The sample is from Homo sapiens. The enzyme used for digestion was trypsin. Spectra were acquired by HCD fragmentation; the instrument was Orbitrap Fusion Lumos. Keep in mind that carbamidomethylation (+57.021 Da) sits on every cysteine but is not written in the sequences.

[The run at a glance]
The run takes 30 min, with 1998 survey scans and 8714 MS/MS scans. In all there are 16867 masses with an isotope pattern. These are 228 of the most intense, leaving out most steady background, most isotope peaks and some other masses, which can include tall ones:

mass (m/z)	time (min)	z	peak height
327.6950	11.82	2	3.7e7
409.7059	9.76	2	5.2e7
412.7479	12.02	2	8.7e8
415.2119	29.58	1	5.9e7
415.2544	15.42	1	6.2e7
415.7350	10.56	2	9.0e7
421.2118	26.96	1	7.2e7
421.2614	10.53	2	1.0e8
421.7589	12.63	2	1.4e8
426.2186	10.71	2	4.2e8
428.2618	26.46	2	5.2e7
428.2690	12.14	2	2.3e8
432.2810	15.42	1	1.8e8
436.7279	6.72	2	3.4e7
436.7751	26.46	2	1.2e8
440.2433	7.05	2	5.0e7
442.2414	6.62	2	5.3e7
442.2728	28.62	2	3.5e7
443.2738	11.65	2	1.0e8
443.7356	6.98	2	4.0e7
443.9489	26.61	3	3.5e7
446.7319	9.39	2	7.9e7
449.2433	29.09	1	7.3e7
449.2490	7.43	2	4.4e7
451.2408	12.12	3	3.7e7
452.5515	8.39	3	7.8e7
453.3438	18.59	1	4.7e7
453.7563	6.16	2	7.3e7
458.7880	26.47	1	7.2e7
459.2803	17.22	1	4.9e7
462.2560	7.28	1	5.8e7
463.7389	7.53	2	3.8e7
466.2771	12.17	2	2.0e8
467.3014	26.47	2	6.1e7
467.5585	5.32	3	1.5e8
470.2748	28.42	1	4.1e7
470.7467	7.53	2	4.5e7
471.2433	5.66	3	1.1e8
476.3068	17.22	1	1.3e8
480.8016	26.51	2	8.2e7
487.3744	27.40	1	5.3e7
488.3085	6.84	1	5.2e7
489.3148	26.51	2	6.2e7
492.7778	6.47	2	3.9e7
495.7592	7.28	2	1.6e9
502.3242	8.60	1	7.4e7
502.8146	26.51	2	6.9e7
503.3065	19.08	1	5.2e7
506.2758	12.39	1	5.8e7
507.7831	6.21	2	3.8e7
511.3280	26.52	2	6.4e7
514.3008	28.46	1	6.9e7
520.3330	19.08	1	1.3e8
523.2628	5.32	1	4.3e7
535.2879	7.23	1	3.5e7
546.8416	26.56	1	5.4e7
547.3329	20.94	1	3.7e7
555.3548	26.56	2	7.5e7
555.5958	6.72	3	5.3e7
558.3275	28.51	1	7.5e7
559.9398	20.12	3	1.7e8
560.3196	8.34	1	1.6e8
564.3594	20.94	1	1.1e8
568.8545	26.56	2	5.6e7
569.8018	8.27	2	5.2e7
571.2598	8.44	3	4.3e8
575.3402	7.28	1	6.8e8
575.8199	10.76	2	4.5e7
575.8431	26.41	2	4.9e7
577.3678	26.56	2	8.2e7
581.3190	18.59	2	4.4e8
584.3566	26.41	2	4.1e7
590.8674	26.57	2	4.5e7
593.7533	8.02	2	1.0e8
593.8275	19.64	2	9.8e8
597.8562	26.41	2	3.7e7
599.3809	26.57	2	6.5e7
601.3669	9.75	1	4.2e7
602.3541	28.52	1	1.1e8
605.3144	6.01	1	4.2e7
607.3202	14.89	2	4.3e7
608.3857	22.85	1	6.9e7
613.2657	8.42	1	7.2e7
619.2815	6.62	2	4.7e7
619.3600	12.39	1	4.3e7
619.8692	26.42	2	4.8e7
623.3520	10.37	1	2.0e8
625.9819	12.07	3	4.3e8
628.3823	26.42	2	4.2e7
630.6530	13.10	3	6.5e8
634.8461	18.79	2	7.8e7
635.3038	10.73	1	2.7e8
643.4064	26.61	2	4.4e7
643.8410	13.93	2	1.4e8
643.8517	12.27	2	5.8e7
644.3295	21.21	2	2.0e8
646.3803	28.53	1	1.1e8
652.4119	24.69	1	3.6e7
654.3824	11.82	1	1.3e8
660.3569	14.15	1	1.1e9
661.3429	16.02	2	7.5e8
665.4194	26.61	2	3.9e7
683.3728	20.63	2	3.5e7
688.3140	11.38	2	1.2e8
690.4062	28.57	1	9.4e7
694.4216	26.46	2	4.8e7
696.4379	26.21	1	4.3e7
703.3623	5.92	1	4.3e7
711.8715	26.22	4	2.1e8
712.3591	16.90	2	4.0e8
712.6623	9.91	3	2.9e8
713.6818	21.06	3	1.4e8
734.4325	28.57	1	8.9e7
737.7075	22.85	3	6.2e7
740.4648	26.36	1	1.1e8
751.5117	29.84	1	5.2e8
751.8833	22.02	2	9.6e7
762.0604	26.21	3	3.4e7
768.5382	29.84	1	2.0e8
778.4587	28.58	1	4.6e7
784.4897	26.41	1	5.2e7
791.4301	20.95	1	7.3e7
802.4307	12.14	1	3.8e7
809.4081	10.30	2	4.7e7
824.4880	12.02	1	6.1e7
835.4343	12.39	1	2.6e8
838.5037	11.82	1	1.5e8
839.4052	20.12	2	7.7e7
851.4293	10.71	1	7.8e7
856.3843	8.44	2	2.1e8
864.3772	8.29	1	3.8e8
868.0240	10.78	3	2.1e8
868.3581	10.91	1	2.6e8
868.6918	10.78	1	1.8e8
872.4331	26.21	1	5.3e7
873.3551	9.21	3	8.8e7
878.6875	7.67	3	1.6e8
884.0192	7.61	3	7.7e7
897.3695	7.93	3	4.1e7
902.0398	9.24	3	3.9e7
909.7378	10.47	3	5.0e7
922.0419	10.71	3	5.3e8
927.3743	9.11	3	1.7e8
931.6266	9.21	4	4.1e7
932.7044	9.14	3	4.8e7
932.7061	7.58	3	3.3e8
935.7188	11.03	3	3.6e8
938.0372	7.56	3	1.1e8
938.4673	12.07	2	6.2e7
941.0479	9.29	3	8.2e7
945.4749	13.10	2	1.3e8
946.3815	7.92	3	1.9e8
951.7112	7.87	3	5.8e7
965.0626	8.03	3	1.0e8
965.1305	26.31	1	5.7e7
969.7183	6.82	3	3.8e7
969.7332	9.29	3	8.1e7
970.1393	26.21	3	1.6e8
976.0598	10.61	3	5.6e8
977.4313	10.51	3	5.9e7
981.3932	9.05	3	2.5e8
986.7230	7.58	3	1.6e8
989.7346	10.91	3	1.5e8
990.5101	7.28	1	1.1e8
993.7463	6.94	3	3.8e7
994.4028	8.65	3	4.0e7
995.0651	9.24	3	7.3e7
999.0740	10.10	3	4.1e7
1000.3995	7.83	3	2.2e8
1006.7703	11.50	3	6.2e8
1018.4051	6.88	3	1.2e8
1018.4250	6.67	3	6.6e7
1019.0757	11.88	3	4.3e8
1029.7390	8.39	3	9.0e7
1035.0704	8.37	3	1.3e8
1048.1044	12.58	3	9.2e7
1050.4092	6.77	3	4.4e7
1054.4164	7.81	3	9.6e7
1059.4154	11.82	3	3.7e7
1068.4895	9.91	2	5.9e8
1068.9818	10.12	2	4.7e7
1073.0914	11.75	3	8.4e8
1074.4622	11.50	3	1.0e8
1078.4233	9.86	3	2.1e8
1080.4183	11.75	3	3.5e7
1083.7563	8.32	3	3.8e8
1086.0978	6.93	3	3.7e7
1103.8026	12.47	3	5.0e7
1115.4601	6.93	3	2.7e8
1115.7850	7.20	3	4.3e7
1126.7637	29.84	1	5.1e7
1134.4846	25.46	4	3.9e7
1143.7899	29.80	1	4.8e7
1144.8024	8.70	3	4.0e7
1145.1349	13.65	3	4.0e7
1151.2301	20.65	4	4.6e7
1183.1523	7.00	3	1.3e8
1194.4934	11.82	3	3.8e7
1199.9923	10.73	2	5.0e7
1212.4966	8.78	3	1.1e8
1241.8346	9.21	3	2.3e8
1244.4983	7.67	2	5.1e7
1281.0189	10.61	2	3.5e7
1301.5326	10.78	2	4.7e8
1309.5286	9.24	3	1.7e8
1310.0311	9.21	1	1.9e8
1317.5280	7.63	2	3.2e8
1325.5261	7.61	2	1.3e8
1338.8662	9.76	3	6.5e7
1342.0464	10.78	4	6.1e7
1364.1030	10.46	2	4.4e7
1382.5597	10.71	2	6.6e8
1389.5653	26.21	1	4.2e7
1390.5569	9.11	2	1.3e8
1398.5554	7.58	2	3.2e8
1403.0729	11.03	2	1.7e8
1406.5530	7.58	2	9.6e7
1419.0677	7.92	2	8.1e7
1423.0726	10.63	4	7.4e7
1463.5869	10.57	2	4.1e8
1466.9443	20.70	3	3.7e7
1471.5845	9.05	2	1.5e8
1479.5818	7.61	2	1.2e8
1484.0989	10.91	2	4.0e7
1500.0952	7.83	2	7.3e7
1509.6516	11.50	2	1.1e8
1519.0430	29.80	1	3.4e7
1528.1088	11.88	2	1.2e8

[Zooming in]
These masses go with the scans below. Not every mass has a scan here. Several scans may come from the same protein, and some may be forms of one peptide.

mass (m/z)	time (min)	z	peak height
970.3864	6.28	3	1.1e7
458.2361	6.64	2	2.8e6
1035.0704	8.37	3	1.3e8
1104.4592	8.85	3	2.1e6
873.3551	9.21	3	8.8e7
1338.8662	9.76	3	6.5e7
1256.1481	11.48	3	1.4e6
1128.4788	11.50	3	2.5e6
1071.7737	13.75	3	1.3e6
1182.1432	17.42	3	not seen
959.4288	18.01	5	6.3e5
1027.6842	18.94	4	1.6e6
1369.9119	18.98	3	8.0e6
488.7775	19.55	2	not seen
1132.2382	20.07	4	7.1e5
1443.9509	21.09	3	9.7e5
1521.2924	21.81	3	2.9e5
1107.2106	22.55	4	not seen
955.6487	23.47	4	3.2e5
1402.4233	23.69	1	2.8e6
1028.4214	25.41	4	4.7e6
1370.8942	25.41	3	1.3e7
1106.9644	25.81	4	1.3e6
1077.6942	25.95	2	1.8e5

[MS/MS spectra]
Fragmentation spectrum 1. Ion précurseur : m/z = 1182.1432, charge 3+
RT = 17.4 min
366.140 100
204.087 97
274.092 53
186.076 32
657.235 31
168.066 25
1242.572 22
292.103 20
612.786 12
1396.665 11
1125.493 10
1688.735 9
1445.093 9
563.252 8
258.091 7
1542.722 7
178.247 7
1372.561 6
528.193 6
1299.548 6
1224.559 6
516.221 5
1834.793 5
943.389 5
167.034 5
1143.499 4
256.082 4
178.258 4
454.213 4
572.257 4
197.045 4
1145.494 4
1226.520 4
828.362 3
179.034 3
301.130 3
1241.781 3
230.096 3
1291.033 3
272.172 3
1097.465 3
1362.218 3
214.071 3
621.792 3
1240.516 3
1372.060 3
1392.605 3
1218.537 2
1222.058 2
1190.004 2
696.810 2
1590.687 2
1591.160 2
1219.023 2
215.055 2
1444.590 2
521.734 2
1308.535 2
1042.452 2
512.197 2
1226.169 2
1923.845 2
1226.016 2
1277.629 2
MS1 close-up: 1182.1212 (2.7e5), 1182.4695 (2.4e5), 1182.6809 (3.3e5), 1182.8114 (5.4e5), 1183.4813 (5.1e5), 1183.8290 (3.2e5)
Fragment assignments: none made
Candidates, best first: unassigned

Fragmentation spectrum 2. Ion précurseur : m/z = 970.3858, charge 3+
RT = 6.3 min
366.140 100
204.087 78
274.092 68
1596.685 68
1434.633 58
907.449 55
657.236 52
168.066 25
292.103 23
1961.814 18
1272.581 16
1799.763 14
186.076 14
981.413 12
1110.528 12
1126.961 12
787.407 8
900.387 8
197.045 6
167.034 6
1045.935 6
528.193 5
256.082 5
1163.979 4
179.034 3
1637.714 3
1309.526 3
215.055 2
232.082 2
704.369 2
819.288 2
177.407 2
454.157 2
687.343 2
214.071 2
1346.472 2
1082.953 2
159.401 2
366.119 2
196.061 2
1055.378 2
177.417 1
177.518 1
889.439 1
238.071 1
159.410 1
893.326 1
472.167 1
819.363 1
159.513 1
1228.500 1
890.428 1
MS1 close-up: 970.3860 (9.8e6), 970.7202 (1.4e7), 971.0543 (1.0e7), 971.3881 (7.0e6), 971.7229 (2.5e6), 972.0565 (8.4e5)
Fragment assignments: none made
Candidates, best first: not identified

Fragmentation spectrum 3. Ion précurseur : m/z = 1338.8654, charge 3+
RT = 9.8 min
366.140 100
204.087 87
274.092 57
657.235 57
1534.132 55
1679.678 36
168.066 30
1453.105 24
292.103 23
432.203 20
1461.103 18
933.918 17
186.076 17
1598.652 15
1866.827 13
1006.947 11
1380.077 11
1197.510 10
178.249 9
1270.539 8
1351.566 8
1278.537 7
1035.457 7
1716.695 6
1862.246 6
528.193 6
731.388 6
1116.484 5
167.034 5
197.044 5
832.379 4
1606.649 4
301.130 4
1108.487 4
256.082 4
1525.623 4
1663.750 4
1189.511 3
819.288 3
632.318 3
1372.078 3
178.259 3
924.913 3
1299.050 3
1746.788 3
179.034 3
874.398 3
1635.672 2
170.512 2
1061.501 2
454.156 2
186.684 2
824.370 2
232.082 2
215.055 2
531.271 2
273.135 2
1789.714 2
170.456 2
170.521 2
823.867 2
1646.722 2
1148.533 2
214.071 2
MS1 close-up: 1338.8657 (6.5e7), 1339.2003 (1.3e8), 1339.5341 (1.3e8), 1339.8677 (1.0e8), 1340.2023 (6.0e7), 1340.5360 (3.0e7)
Fragment assignments:
366.140  oxonium HexHexNAc
204.087  oxonium HexNAc
274.092  oxonium NeuAc-H2O
657.235  oxonium HexHexNAcNeuAc
168.066  oxonium HexNAc-2H2O
292.103  oxonium NeuAc
432.203  y3
933.918  Y1^2+
186.076  oxonium HexNAc-H2O
1866.827  Y1
1006.947  Y1+Fuc^2+
1197.510  Y4^2+
1278.537  Y5^2+
1035.457  Y2^2+
528.193  oxonium Hex2HexNAc
731.388  y6
1116.484  Y3^2+
832.379  Y0^2+
301.130  b2
1108.487  Y2+Fuc^2+
1663.750  Y0
632.318  y5
1061.501  y9
531.271  y4
273.135  a2
1148.533  y10
Candidates, best first: {"HYTN[Glycan:HexNAc4Hex5Fuc1NeuAc2]SSQDVTVPCR": 0.90}

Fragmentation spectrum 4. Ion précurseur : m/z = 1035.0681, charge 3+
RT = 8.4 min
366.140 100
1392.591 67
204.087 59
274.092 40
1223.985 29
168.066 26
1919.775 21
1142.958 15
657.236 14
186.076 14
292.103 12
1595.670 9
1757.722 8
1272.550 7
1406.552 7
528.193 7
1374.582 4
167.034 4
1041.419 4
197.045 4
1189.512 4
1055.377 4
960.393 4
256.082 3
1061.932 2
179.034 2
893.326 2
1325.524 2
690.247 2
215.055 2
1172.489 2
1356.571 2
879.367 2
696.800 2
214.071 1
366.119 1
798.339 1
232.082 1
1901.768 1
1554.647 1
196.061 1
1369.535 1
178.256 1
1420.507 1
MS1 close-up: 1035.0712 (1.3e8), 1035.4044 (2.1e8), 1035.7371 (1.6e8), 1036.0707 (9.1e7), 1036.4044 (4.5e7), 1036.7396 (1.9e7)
Fragment assignments: none made
Candidates, best first: no reliable match

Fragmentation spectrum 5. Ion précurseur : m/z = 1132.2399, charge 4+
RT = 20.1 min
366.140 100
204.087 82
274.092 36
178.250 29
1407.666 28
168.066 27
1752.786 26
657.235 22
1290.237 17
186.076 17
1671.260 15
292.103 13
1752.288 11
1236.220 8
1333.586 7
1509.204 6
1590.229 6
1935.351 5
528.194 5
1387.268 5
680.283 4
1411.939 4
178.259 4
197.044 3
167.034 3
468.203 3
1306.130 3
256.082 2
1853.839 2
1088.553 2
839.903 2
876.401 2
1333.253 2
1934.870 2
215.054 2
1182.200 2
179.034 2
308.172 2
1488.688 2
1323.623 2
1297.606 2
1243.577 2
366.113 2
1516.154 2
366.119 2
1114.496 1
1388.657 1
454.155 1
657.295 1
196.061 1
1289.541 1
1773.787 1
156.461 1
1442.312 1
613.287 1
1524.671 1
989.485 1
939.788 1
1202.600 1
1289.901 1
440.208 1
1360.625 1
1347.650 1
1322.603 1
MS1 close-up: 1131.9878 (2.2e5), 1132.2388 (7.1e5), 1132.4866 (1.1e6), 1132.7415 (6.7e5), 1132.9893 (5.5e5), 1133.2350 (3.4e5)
Fragment assignments:
366.140  oxonium HexHexNAc
204.087  oxonium HexNAc
274.092  oxonium NeuAc-H2O
1407.666  Y1^2+
168.066  oxonium HexNAc-2H2O
1752.786  Y5^2+ isotope
657.235  oxonium HexHexNAcNeuAc
186.076  oxonium HexNAc-H2O
1671.260  Y4^2+
292.103  oxonium NeuAc
1752.288  Y5^2+
1509.204  Y2^2+
1590.229  Y3^2+
528.194  oxonium Hex2HexNAc
680.283  b6
468.203  b4
1306.130  Y0^2+
1853.839  b18
1088.553  b10
876.401  b8
308.172  b3
1114.496  Y4^3+
1388.657  b13
989.485  b9
1202.600  b11
440.208  a4
Candidates, best first: {"LGHCPDPVLVNGEFSSSGPVN[Glycan:HexNAc4Hex5NeuAc1]VSDK isolated at M+1": 0.90}

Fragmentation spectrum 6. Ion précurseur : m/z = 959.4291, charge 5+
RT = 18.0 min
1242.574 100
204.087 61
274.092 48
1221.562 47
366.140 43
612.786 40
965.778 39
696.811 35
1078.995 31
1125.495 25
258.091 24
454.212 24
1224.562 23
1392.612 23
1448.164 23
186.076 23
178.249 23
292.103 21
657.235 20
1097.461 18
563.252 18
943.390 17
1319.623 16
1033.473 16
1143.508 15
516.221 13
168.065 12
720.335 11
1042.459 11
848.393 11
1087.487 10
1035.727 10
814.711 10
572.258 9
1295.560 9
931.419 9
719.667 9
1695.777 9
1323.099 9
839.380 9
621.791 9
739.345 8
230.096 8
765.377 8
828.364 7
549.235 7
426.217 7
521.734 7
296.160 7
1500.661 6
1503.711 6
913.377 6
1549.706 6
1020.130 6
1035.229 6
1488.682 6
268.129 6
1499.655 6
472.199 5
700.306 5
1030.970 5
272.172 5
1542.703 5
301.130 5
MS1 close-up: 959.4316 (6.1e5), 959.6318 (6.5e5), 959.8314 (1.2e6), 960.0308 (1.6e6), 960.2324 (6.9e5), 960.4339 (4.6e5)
Fragment assignments: none made
Candidates, best first: unidentified

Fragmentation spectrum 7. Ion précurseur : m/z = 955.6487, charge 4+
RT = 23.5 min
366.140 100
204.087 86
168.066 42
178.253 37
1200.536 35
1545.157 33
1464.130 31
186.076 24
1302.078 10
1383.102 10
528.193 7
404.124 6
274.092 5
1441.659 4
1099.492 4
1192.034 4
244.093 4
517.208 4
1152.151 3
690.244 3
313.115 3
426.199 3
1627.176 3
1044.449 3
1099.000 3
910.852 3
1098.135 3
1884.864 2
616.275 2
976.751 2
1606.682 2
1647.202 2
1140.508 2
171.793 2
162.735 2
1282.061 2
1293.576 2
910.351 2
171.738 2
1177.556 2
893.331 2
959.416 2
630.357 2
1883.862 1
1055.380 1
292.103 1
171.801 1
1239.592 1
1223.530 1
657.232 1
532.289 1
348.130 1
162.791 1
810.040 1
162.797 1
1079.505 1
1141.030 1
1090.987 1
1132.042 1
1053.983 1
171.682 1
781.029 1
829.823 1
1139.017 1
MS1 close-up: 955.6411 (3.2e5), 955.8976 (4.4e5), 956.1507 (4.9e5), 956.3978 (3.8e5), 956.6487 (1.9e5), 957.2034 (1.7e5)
Fragment assignments:
366.140  oxonium HexHexNAc
204.087  oxonium HexNAc
168.066  oxonium HexNAc-2H2O
1200.536  Y1^2+
1545.157  Y5^2+
1464.130  Y4^2+
186.076  oxonium HexNAc-H2O
1302.078  Y2^2+
1383.102  Y3^2+
528.193  oxonium Hex2HexNAc
404.124  b3
1099.492  Y0^2+ isotope
244.093  b2
517.208  b4
1099.000  Y0^2+
616.275  b5
959.416  b8
1223.530  b10
532.289  y4
Candidates, best first: {"DQCIVDDITYNVNDTFHK with an N-glycan of about 1623 Da, composition not settled": 0.90}

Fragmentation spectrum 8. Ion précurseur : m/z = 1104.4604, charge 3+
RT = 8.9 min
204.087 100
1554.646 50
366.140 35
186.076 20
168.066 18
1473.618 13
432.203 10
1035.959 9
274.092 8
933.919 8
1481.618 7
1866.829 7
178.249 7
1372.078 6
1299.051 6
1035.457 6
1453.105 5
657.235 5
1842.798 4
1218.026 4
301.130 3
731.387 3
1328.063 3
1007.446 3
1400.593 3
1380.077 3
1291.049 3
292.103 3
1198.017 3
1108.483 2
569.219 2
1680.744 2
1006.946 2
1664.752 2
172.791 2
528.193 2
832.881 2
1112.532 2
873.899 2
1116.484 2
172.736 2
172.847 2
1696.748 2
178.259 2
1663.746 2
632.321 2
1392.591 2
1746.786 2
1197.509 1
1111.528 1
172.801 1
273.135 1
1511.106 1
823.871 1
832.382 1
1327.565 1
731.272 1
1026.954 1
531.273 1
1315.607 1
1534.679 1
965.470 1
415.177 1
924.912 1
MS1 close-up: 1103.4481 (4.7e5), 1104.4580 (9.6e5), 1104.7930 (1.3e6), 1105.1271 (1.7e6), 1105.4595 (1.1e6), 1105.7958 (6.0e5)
Fragment assignments:
204.087  oxonium HexNAc
366.140  oxonium HexHexNAc
186.076  oxonium HexNAc-H2O
168.066  oxonium HexNAc-2H2O
432.203  y3
1035.959  Y2^2+ isotope
933.919  Y1^2+
1866.829  Y1
1035.457  Y2^2+
301.130  b2
731.387  y6
1007.446  Y1+Fuc^2+ isotope
1198.017  Y4^2+ isotope
1108.483  Y2+Fuc^2+
1006.946  Y1+Fuc^2+
1664.752  Y0 isotope
528.193  oxonium Hex2HexNAc
832.881  Y0^2+ isotope
1116.484  Y3^2+
1663.746  Y0
632.321  y5
1197.509  Y4^2+
273.135  a2
832.382  Y0^2+
531.273  y4
415.177  y3-NH3
Candidates, best first: {"HYTNSSQDVTVPCR plus an N-glycan near 1648 Da; its composition is open": 0.90}

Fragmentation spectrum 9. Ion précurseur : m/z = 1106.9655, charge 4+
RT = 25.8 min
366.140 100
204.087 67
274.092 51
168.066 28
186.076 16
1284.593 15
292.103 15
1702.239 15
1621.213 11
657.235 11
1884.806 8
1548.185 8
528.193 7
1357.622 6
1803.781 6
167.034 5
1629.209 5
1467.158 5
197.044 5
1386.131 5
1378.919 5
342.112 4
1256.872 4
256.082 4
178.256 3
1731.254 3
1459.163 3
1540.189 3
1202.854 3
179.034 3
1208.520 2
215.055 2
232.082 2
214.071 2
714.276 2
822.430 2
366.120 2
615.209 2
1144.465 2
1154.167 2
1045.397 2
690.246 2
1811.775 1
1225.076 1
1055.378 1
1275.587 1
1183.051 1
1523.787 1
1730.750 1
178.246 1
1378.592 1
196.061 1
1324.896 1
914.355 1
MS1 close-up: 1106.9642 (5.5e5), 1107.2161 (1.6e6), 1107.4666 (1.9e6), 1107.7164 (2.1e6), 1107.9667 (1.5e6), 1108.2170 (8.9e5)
Fragment assignments: none made
Candidates, best first: none found

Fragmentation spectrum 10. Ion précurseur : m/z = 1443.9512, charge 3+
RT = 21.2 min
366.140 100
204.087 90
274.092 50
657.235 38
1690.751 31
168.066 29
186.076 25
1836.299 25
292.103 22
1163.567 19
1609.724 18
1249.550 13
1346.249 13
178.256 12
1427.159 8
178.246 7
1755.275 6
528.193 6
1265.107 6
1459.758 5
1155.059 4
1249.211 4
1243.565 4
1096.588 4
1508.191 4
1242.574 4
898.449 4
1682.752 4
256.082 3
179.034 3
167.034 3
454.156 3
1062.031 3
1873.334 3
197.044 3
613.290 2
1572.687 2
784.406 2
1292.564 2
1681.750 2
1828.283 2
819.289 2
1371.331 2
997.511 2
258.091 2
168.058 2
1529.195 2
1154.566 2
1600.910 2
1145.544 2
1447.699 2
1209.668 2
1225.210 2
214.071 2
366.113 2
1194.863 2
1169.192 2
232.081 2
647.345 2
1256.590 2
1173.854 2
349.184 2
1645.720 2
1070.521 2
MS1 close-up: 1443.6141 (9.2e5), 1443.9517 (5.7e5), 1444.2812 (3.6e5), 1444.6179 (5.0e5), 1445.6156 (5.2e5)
Fragment assignments:
366.140  oxonium HexHexNAc
204.087  oxonium HexNAc
274.092  oxonium NeuAc-H2O
657.235  oxonium HexHexNAcNeuAc
168.066  oxonium HexNAc-2H2O
186.076  oxonium HexNAc-H2O
292.103  oxonium NeuAc
1163.567  Y1^2+
1427.159  Y4^2+
528.193  oxonium Hex2HexNAc
1265.107  Y2^2+
1459.758  y13
1096.588  y10
1508.191  Y5^2+
898.449  y8
1062.031  Y0^2+
784.406  y7
997.511  y9
1209.668  y11
647.345  y6
349.184  y3
Candidates, best first: {"EGYSN[Glycan:HexNAc4Hex5NeuAc2]ISYIVVNHQGISSR isolated at M+2": 0.90}

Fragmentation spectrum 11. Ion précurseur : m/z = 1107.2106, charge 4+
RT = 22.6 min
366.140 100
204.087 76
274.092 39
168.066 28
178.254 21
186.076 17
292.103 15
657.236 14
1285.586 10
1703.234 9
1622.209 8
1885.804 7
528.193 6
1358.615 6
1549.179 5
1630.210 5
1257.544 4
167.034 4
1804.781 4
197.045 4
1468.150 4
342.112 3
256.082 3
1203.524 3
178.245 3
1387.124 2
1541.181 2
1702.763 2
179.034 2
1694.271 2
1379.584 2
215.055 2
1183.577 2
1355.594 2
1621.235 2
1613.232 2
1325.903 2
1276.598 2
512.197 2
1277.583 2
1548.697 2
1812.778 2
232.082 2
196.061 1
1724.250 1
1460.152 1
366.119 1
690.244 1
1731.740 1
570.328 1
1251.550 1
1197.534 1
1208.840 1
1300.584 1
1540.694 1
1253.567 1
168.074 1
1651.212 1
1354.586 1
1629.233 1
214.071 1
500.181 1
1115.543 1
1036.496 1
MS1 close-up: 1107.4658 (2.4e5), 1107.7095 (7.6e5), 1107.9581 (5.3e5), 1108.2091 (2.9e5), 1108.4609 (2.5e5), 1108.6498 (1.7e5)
Fragment assignments: none made
Candidates, best first: none found

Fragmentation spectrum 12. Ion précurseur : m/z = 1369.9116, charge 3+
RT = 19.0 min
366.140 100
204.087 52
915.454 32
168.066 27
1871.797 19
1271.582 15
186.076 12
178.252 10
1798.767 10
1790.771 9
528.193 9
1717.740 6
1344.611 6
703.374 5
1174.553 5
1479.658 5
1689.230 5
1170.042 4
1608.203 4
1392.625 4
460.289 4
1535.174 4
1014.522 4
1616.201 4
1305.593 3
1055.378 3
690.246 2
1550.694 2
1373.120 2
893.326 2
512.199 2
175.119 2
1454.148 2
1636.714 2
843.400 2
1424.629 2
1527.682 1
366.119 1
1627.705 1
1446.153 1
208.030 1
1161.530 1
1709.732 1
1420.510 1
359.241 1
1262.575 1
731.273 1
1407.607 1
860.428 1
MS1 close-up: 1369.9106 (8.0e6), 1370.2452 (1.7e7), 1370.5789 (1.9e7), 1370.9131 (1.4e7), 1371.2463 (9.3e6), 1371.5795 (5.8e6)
Fragment assignments:
366.140  oxonium HexHexNAc
204.087  oxonium HexNAc
915.454  y8
168.066  oxonium HexNAc-2H2O
1271.582  Y1^2+
186.076  oxonium HexNAc-H2O
528.193  oxonium Hex2HexNAc
1344.611  Y1+Fuc^2+
703.374  y6
1174.553  y10
1479.658  y13
1170.042  Y0^2+
1392.625  y12
460.289  y4
1535.174  Y4^2+
1014.522  y9
1616.201  Y5^2+
1305.593  y11
1550.694  y14
1373.120  Y2^2+
512.199  oxonium HexHexNAcFuc
175.119  y1
1454.148  Y3^2+
1636.714  b15
843.400  b8-NH3
1424.629  b13
1446.153  Y2+Fuc^2+
359.241  y3
1407.607  b13-NH3
860.428  b8
Candidates, best first: {"GLTFQQN[Glycan:HexNAc4Hex5Fuc1]ASSMCVPDQDTAIR": 0.90}

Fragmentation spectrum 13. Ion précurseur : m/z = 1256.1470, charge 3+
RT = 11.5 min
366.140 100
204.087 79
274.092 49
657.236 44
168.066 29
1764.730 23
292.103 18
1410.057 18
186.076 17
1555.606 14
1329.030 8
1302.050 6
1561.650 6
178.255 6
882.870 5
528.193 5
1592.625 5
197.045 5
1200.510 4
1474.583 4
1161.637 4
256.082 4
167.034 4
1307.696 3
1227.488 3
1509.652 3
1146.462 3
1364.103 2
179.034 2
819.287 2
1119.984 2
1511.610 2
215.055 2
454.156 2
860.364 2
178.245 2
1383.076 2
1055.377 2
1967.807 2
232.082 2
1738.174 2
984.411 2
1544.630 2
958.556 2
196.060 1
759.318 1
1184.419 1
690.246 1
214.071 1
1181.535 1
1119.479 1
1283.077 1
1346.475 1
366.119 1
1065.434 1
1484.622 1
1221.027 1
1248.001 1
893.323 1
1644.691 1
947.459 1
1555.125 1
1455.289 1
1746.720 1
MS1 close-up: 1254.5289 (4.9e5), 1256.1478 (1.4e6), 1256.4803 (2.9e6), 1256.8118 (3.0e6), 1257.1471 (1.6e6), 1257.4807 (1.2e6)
Fragment assignments:
366.140  oxonium HexHexNAc
204.087  oxonium HexNAc
274.092  oxonium NeuAc-H2O
657.236  oxonium HexHexNAcNeuAc
168.066  oxonium HexNAc-2H2O
1764.730  Y1
292.103  oxonium NeuAc
186.076  oxonium HexNAc-H2O
1561.650  Y0
882.870  Y1^2+
528.193  oxonium Hex2HexNAc
1227.488  b10
1146.462  Y4^2+
860.364  y7
1967.807  Y2
984.411  Y2^2+
759.318  y6
1065.434  Y3^2+
Candidates, best first: {"ISEEN[Glycan:HexNAc4Hex5NeuAc2]ETTCYMGK": 0.90}

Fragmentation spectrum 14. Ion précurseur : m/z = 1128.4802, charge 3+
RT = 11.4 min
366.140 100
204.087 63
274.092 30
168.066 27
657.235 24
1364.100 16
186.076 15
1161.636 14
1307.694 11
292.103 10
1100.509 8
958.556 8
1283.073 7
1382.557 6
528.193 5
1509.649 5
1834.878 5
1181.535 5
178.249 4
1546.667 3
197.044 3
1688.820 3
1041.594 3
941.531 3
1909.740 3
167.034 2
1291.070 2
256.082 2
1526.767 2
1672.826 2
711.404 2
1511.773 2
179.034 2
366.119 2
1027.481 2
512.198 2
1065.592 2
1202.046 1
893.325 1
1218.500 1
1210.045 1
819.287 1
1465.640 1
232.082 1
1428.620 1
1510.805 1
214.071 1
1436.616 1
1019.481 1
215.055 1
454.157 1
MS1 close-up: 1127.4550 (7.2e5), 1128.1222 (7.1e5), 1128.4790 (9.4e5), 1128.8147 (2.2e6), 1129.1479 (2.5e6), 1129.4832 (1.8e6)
Fragment assignments: none made
Candidates, best first: unidentified

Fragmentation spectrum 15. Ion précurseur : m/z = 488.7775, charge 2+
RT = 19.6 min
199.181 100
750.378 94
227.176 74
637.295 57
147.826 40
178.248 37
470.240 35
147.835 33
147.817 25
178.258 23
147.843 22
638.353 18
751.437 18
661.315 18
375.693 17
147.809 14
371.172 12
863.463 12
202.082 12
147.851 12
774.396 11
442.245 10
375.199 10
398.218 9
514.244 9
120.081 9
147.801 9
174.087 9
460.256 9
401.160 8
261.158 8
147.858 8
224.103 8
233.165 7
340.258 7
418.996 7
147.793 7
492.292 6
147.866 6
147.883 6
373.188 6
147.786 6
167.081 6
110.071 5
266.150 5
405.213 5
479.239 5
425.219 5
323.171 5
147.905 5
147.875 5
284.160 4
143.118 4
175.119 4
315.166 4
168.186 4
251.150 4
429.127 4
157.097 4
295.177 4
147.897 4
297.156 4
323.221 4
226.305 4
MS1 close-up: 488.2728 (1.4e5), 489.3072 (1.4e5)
Fragment assignments:
199.181  a2
750.378  y6
227.176  b2
637.295  y5
375.693  y6^2+
863.463  y7
340.258  b3
425.219  y3
175.119  y1
Candidates, best first: {"ILLDPYSR": 0.45, "LILFDEAR": 0.15}

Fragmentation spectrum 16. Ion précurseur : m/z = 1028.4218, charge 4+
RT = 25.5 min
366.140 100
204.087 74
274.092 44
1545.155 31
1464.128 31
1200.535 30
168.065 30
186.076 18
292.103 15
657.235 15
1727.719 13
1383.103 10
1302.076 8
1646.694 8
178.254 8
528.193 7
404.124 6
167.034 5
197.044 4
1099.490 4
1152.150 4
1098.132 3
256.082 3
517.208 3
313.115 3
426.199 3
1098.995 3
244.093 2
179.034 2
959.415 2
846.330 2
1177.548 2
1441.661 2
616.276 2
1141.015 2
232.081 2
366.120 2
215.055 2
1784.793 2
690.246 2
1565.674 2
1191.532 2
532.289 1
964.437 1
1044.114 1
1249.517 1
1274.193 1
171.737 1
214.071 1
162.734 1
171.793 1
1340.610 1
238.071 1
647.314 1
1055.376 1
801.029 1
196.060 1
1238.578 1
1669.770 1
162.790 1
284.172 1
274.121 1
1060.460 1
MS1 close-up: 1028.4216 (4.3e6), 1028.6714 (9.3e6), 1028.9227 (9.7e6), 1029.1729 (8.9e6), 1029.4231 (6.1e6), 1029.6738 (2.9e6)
Fragment assignments:
366.140  oxonium HexHexNAc
204.087  oxonium HexNAc
274.092  oxonium NeuAc-H2O
1545.155  Y5^2+
1464.128  Y4^2+
1200.535  Y1^2+
168.065  oxonium HexNAc-2H2O
186.076  oxonium HexNAc-H2O
292.103  oxonium NeuAc
657.235  oxonium HexHexNAcNeuAc
1383.103  Y3^2+
1302.076  Y2^2+
528.193  oxonium Hex2HexNAc
404.124  b3
1099.490  Y0^2+ isotope
517.208  b4
1098.995  Y0^2+
244.093  b2
959.415  b8
846.330  b7
616.276  b5
532.289  y4
647.314  y5
1238.578  y10
284.172  y2
274.121  int(CI)
1060.460  b9
Candidates, best first: {"DQCIVDDITYNVN[Glycan:HexNAc4Hex5NeuAc1]DTFHK": 0.90}

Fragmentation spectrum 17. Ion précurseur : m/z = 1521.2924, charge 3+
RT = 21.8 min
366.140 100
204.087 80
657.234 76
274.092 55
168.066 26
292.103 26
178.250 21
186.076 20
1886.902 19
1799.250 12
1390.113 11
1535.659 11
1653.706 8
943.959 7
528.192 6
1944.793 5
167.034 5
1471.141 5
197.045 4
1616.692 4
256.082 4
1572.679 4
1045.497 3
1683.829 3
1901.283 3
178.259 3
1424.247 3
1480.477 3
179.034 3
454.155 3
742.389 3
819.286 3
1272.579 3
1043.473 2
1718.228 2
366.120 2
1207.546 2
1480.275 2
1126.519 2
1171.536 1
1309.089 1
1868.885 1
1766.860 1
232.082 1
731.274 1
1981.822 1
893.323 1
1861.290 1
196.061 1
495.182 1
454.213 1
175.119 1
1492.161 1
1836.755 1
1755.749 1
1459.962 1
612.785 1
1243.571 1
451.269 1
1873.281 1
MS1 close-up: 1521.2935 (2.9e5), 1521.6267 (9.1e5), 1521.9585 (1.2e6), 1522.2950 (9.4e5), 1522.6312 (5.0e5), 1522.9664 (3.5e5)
Fragment assignments:
366.140  oxonium HexHexNAc
204.087  oxonium HexNAc
657.234  oxonium HexHexNAcNeuAc
274.092  oxonium NeuAc-H2O
168.066  oxonium HexNAc-2H2O
292.103  oxonium NeuAc
186.076  oxonium HexNAc-H2O
1886.902  Y1
943.959  Y1^2+
528.192  oxonium Hex2HexNAc
1045.497  Y2^2+
1683.829  Y0
742.389  y5
1272.579  y10
1043.473  y8
1207.546  Y4^2+
1126.519  Y3^2+
1171.536  y9
175.119  y1
451.269  y3
Candidates, best first: {"LANLTQGEDQYYLR plus an N-glycan near 2878 Da; its composition is open": 0.90}

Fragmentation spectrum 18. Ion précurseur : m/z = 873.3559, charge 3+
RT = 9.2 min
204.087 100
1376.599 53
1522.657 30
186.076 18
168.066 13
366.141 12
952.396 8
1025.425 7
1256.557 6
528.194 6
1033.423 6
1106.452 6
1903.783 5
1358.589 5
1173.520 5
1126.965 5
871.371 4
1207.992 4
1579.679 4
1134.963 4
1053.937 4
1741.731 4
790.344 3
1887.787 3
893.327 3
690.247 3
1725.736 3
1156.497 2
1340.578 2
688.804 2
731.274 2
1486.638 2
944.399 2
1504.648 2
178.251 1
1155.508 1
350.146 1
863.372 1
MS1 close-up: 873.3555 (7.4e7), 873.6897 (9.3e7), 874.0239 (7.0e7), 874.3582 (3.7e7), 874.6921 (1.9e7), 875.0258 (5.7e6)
Fragment assignments: none made
Candidates, best first: unidentified

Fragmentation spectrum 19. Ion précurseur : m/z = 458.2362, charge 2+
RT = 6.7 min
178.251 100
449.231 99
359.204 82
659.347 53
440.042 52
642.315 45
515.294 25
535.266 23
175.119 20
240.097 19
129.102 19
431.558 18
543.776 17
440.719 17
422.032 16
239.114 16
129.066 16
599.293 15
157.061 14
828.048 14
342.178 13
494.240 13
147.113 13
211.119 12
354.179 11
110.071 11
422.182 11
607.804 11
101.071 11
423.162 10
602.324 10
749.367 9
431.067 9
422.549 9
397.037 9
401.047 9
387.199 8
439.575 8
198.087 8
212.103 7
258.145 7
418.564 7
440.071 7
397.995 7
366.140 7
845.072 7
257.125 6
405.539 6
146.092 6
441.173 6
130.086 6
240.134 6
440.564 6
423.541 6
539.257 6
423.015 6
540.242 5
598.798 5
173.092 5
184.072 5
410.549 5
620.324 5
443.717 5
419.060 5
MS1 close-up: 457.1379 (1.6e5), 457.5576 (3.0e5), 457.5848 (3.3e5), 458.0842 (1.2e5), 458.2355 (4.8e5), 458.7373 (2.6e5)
Fragment assignments:
449.231  p-H2O^2+
359.204  y3
659.347  y7
642.315  y7-NH3
515.294  y5
175.119  y1
240.097  b2-NH3
239.114  b2-H2O
342.178  y3-NH3
101.071  a1
602.324  y6
257.125  b2
441.173  b5-NH3
539.257  b6-H2O
540.242  b6-NH3
Candidates, best first: {"QQGSGVPSR": 0.99}

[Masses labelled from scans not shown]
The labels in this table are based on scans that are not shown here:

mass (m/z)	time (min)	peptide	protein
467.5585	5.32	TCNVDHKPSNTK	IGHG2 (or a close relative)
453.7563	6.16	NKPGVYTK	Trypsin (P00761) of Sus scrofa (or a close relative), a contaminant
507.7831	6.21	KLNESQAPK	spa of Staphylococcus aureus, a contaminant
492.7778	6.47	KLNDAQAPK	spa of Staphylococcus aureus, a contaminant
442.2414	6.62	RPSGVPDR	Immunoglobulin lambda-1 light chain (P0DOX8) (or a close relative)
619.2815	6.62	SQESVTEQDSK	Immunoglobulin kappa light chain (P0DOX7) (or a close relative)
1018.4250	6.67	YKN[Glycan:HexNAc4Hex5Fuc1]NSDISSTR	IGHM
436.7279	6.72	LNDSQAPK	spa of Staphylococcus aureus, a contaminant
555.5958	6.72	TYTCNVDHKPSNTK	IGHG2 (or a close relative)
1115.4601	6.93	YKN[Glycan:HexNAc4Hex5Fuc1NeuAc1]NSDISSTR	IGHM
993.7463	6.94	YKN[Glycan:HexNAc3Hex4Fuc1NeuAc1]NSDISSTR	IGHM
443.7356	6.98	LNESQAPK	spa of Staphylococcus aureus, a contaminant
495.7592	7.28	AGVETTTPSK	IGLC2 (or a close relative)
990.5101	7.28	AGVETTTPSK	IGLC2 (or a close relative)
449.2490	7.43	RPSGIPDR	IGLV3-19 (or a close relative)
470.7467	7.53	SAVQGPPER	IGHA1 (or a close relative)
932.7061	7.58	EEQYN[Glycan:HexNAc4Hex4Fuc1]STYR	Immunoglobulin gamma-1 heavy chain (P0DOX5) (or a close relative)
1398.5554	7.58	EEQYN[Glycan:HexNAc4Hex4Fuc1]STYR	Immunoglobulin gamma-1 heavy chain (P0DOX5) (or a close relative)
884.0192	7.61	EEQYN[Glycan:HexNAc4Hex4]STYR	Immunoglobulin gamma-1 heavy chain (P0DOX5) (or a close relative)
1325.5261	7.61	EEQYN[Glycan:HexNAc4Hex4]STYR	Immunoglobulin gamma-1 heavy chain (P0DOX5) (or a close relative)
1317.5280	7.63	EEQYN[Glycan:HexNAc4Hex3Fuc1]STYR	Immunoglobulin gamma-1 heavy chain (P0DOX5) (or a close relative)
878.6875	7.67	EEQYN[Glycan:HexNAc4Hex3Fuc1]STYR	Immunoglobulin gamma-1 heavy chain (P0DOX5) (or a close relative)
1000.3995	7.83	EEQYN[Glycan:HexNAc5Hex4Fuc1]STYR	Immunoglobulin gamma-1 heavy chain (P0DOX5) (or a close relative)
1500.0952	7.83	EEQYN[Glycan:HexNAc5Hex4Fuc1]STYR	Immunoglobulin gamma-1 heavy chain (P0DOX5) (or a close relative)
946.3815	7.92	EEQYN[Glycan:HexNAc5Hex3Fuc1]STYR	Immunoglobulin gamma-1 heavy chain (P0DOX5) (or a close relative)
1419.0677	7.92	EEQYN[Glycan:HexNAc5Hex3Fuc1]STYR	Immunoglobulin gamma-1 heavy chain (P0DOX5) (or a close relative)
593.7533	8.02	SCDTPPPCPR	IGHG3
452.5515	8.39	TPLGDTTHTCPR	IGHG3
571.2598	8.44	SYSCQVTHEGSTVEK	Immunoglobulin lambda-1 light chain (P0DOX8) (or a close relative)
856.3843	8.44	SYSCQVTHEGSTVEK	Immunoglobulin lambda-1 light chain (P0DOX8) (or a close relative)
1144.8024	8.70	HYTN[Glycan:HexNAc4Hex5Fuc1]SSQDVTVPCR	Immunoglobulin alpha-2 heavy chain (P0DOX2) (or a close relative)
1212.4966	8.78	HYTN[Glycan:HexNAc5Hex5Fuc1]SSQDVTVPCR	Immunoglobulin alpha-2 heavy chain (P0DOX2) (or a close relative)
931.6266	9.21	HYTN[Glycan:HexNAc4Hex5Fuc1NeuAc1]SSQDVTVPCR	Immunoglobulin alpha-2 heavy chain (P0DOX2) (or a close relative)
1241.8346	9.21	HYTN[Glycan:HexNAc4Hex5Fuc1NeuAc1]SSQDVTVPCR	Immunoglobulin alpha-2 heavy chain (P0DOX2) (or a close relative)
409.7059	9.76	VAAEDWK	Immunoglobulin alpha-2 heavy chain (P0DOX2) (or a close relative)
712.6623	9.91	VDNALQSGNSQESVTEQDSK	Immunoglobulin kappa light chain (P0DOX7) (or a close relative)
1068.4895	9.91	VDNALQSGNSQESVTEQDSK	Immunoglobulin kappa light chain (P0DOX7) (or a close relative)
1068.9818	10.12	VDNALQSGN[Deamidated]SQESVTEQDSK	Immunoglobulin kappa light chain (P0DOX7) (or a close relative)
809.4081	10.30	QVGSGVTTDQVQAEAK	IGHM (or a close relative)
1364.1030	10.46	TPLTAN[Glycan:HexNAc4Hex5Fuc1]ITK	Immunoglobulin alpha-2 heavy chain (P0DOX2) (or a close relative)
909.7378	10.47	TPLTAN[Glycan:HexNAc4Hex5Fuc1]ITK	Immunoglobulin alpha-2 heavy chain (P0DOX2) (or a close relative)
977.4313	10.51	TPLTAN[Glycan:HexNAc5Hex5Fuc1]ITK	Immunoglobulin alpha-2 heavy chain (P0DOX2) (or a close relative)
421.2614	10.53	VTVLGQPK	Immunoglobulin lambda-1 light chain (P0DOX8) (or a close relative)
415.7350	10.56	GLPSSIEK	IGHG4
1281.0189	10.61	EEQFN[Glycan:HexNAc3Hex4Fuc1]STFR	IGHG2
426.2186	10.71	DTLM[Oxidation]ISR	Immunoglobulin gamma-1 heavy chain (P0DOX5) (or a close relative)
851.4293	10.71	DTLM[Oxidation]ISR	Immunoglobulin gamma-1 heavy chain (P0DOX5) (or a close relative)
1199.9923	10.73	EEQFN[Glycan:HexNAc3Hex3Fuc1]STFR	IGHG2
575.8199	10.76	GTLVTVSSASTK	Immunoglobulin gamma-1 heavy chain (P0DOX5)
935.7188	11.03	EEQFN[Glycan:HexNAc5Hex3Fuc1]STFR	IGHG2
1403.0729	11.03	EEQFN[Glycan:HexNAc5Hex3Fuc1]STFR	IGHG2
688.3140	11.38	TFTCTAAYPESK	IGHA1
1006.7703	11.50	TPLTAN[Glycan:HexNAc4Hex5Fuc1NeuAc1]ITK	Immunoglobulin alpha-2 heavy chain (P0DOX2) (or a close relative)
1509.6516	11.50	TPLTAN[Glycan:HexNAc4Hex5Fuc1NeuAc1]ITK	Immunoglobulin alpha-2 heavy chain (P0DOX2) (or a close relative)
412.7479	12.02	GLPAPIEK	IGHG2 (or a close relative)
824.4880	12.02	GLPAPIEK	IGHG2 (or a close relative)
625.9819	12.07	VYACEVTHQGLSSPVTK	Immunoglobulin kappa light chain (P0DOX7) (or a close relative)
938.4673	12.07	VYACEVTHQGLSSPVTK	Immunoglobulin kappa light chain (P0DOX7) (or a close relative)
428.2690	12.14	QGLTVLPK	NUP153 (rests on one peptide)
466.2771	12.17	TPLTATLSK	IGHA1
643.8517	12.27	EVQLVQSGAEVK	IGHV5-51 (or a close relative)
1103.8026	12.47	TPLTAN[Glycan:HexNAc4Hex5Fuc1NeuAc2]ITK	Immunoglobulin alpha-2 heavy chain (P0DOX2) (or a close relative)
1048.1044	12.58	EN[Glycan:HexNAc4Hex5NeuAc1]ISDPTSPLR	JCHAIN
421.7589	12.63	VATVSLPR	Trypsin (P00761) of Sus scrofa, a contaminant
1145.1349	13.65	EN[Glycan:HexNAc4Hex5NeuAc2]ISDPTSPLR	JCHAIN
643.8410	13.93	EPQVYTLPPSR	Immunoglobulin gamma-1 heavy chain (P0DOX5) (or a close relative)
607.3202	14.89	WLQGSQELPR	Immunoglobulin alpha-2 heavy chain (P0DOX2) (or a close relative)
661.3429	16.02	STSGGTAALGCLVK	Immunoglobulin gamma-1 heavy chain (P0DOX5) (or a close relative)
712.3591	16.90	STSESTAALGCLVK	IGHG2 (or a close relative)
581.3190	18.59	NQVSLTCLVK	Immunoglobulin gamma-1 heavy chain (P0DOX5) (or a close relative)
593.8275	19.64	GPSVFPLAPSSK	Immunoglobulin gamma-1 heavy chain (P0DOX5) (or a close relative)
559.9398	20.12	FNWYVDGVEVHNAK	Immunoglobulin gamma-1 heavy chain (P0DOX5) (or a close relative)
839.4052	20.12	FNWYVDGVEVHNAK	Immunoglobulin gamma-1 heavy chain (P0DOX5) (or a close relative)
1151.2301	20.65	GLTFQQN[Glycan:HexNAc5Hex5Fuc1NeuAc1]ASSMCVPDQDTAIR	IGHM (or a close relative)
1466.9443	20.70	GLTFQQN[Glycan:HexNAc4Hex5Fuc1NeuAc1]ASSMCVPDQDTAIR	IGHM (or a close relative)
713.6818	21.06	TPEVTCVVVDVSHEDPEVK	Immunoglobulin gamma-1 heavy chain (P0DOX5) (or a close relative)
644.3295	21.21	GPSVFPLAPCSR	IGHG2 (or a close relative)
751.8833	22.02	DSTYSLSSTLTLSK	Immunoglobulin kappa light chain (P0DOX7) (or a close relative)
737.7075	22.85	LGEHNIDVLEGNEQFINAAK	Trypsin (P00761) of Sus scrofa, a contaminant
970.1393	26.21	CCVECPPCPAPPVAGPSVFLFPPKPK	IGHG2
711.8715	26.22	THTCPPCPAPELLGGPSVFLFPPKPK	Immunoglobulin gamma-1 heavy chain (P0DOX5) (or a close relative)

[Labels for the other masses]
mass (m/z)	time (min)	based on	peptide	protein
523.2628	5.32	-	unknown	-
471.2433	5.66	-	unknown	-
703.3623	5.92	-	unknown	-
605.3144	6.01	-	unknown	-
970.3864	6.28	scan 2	unknown	-
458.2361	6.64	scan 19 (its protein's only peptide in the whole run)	QQGSGVPSR	IGLV5-39 (or a close relative) (rests on one peptide)
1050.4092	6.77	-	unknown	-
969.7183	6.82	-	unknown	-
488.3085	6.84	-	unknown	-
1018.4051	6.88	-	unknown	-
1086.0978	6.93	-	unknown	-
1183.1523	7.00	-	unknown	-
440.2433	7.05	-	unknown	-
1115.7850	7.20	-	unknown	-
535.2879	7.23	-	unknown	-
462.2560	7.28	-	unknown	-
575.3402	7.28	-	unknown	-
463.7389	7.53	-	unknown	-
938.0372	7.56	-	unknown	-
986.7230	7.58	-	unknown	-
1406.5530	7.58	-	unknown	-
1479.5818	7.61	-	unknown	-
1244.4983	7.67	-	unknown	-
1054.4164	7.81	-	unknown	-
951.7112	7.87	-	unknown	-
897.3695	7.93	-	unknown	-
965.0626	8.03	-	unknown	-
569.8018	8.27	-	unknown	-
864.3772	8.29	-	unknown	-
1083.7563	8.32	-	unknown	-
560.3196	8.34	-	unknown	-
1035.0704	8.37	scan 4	unknown	-
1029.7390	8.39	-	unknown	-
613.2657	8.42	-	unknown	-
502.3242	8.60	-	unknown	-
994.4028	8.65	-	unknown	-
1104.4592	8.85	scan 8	HYTNSSQDVTVPCR plus an N-glycan near 1648 Da; its composition is open	Immunoglobulin alpha-2 heavy chain (P0DOX2) (or a close relative)
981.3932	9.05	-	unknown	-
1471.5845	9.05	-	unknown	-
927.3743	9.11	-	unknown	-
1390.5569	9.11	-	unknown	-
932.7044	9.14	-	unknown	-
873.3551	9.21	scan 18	unknown	-
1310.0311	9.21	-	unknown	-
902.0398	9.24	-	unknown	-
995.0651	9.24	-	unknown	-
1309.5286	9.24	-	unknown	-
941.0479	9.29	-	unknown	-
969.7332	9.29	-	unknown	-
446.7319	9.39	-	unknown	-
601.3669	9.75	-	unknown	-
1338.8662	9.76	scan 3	HYTN[Glycan:HexNAc4Hex5Fuc1NeuAc2]SSQDVTVPCR	Immunoglobulin alpha-2 heavy chain (P0DOX2) (or a close relative)
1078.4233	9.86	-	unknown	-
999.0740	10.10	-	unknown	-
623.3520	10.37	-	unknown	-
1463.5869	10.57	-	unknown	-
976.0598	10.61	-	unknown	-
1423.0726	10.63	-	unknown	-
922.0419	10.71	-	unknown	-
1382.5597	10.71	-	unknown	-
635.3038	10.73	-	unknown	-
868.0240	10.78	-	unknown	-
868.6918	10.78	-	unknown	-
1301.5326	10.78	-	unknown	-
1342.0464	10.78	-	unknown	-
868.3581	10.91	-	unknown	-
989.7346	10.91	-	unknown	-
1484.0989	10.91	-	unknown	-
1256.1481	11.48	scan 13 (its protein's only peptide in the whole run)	ISEEN[Glycan:HexNAc4Hex5NeuAc2]ETTCYMGK	CFH (rests on one peptide)
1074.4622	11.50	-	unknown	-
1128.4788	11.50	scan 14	unknown	-
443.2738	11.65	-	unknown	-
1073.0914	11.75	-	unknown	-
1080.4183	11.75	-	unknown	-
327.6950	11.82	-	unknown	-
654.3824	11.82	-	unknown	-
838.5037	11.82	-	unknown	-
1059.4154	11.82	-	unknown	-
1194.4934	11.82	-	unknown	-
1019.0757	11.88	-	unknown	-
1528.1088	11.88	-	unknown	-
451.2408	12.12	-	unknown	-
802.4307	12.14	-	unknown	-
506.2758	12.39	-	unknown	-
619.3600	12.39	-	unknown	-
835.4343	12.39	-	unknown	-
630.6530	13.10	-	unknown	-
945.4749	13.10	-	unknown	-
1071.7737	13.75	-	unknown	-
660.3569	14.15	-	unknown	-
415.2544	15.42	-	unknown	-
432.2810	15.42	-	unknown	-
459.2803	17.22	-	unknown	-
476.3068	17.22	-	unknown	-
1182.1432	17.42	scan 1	unknown	-
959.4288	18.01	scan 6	unknown	-
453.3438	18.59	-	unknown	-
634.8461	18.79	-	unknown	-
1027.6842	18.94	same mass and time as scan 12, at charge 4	GLTFQQN[Glycan:HexNAc4Hex5Fuc1]ASSMCVPDQDTAIR	IGHM (or a close relative)
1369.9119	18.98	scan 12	GLTFQQN[Glycan:HexNAc4Hex5Fuc1]ASSMCVPDQDTAIR	IGHM (or a close relative)
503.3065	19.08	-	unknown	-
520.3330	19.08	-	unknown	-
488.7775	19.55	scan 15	ILLDPYSR (only a guess)	-
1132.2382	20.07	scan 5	LGHCPDPVLVNGEFSSSGPVN[Glycan:HexNAc4Hex5NeuAc1]VSDK isolated at M+1	C4BPB
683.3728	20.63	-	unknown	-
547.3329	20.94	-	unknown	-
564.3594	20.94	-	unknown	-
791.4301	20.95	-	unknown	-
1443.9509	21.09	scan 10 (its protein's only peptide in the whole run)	EGYSN[Glycan:HexNAc4Hex5NeuAc2]ISYIVVNHQGISSR isolated at M+2	SELENOP (rests on one peptide)
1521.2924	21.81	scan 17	LANLTQGEDQYYLR carrying about 2878 Da of N-glycan of unsettled composition	CLU
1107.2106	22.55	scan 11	unknown	-
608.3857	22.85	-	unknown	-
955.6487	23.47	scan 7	DQCIVDDITYNVNDTFHK with an N-glycan of about 1623 Da, composition not settled	FN1
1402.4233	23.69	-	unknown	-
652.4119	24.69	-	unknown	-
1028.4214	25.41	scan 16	DQCIVDDITYNVN[Glycan:HexNAc4Hex5NeuAc1]DTFHK	FN1
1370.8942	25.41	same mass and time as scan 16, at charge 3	DQCIVDDITYNVN[Glycan:HexNAc4Hex5NeuAc1]DTFHK	FN1
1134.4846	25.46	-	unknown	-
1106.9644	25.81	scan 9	unknown	-
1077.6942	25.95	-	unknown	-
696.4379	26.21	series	likely a PEG-type polymer or detergent, in a series with steps of C2H4O	-
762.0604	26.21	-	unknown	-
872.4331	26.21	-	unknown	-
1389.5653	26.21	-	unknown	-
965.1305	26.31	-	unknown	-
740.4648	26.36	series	likely a PEG-type polymer or detergent, in a series with steps of C2H4O	-
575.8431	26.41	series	likely a PEG-type polymer or detergent, in a series with steps of C2H4O	-
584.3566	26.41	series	likely a PEG-type polymer or detergent, in a series with steps of C2H4O	-
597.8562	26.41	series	likely a PEG-type polymer or detergent, in a series with steps of C2H4O	-
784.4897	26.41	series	likely a PEG-type polymer or detergent, in a series with steps of C2H4O	-
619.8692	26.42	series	likely a PEG-type polymer or detergent, in a series with steps of C2H4O	-
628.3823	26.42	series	likely a PEG-type polymer or detergent, in a series with steps of C2H4O	-
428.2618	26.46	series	likely a PEG-type polymer or detergent, in a series with steps of C2H4O	-
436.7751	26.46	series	likely a PEG-type polymer or detergent, in a series with steps of C2H4O	-
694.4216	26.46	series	likely a PEG-type polymer or detergent, in a series with steps of C2H4O	-
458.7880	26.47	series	likely a PEG-type polymer or detergent, in a series with steps of C2H4O	-
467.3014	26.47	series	likely a PEG-type polymer or detergent, in a series with steps of C2H4O	-
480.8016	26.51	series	likely a PEG-type polymer or detergent, in a series with steps of C2H4O	-
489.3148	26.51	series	likely a PEG-type polymer or detergent, in a series with steps of C2H4O	-
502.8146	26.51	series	likely a PEG-type polymer or detergent, in a series with steps of C2H4O	-
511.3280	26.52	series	likely a PEG-type polymer or detergent, in a series with steps of C2H4O	-
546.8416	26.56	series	likely a PEG-type polymer or detergent, in a series with steps of C2H4O	-
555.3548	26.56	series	likely a PEG-type polymer or detergent, in a series with steps of C2H4O	-
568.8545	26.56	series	likely a PEG-type polymer or detergent, in a series with steps of C2H4O	-
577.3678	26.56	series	likely a PEG-type polymer or detergent, in a series with steps of C2H4O	-
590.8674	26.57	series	likely a PEG-type polymer or detergent, in a series with steps of C2H4O	-
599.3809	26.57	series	likely a PEG-type polymer or detergent, in a series with steps of C2H4O	-
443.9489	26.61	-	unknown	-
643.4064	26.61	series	likely a PEG-type polymer or detergent, in a series with steps of C2H4O	-
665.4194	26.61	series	likely a PEG-type polymer or detergent, in a series with steps of C2H4O	-
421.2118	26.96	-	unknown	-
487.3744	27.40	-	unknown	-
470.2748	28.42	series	likely a PEG-type polymer or detergent, in a series with steps of C2H4O	-
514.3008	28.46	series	likely a PEG-type polymer or detergent, in a series with steps of C2H4O	-
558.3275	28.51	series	likely a PEG-type polymer or detergent, in a series with steps of C2H4O	-
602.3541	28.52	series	likely a PEG-type polymer or detergent, in a series with steps of C2H4O	-
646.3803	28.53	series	likely a PEG-type polymer or detergent, in a series with steps of C2H4O	-
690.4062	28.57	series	likely a PEG-type polymer or detergent, in a series with steps of C2H4O	-
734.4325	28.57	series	likely a PEG-type polymer or detergent, in a series with steps of C2H4O	-
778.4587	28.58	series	likely a PEG-type polymer or detergent, in a series with steps of C2H4O	-
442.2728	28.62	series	likely a PEG-type polymer or detergent, in a series with steps of C2H4O	-
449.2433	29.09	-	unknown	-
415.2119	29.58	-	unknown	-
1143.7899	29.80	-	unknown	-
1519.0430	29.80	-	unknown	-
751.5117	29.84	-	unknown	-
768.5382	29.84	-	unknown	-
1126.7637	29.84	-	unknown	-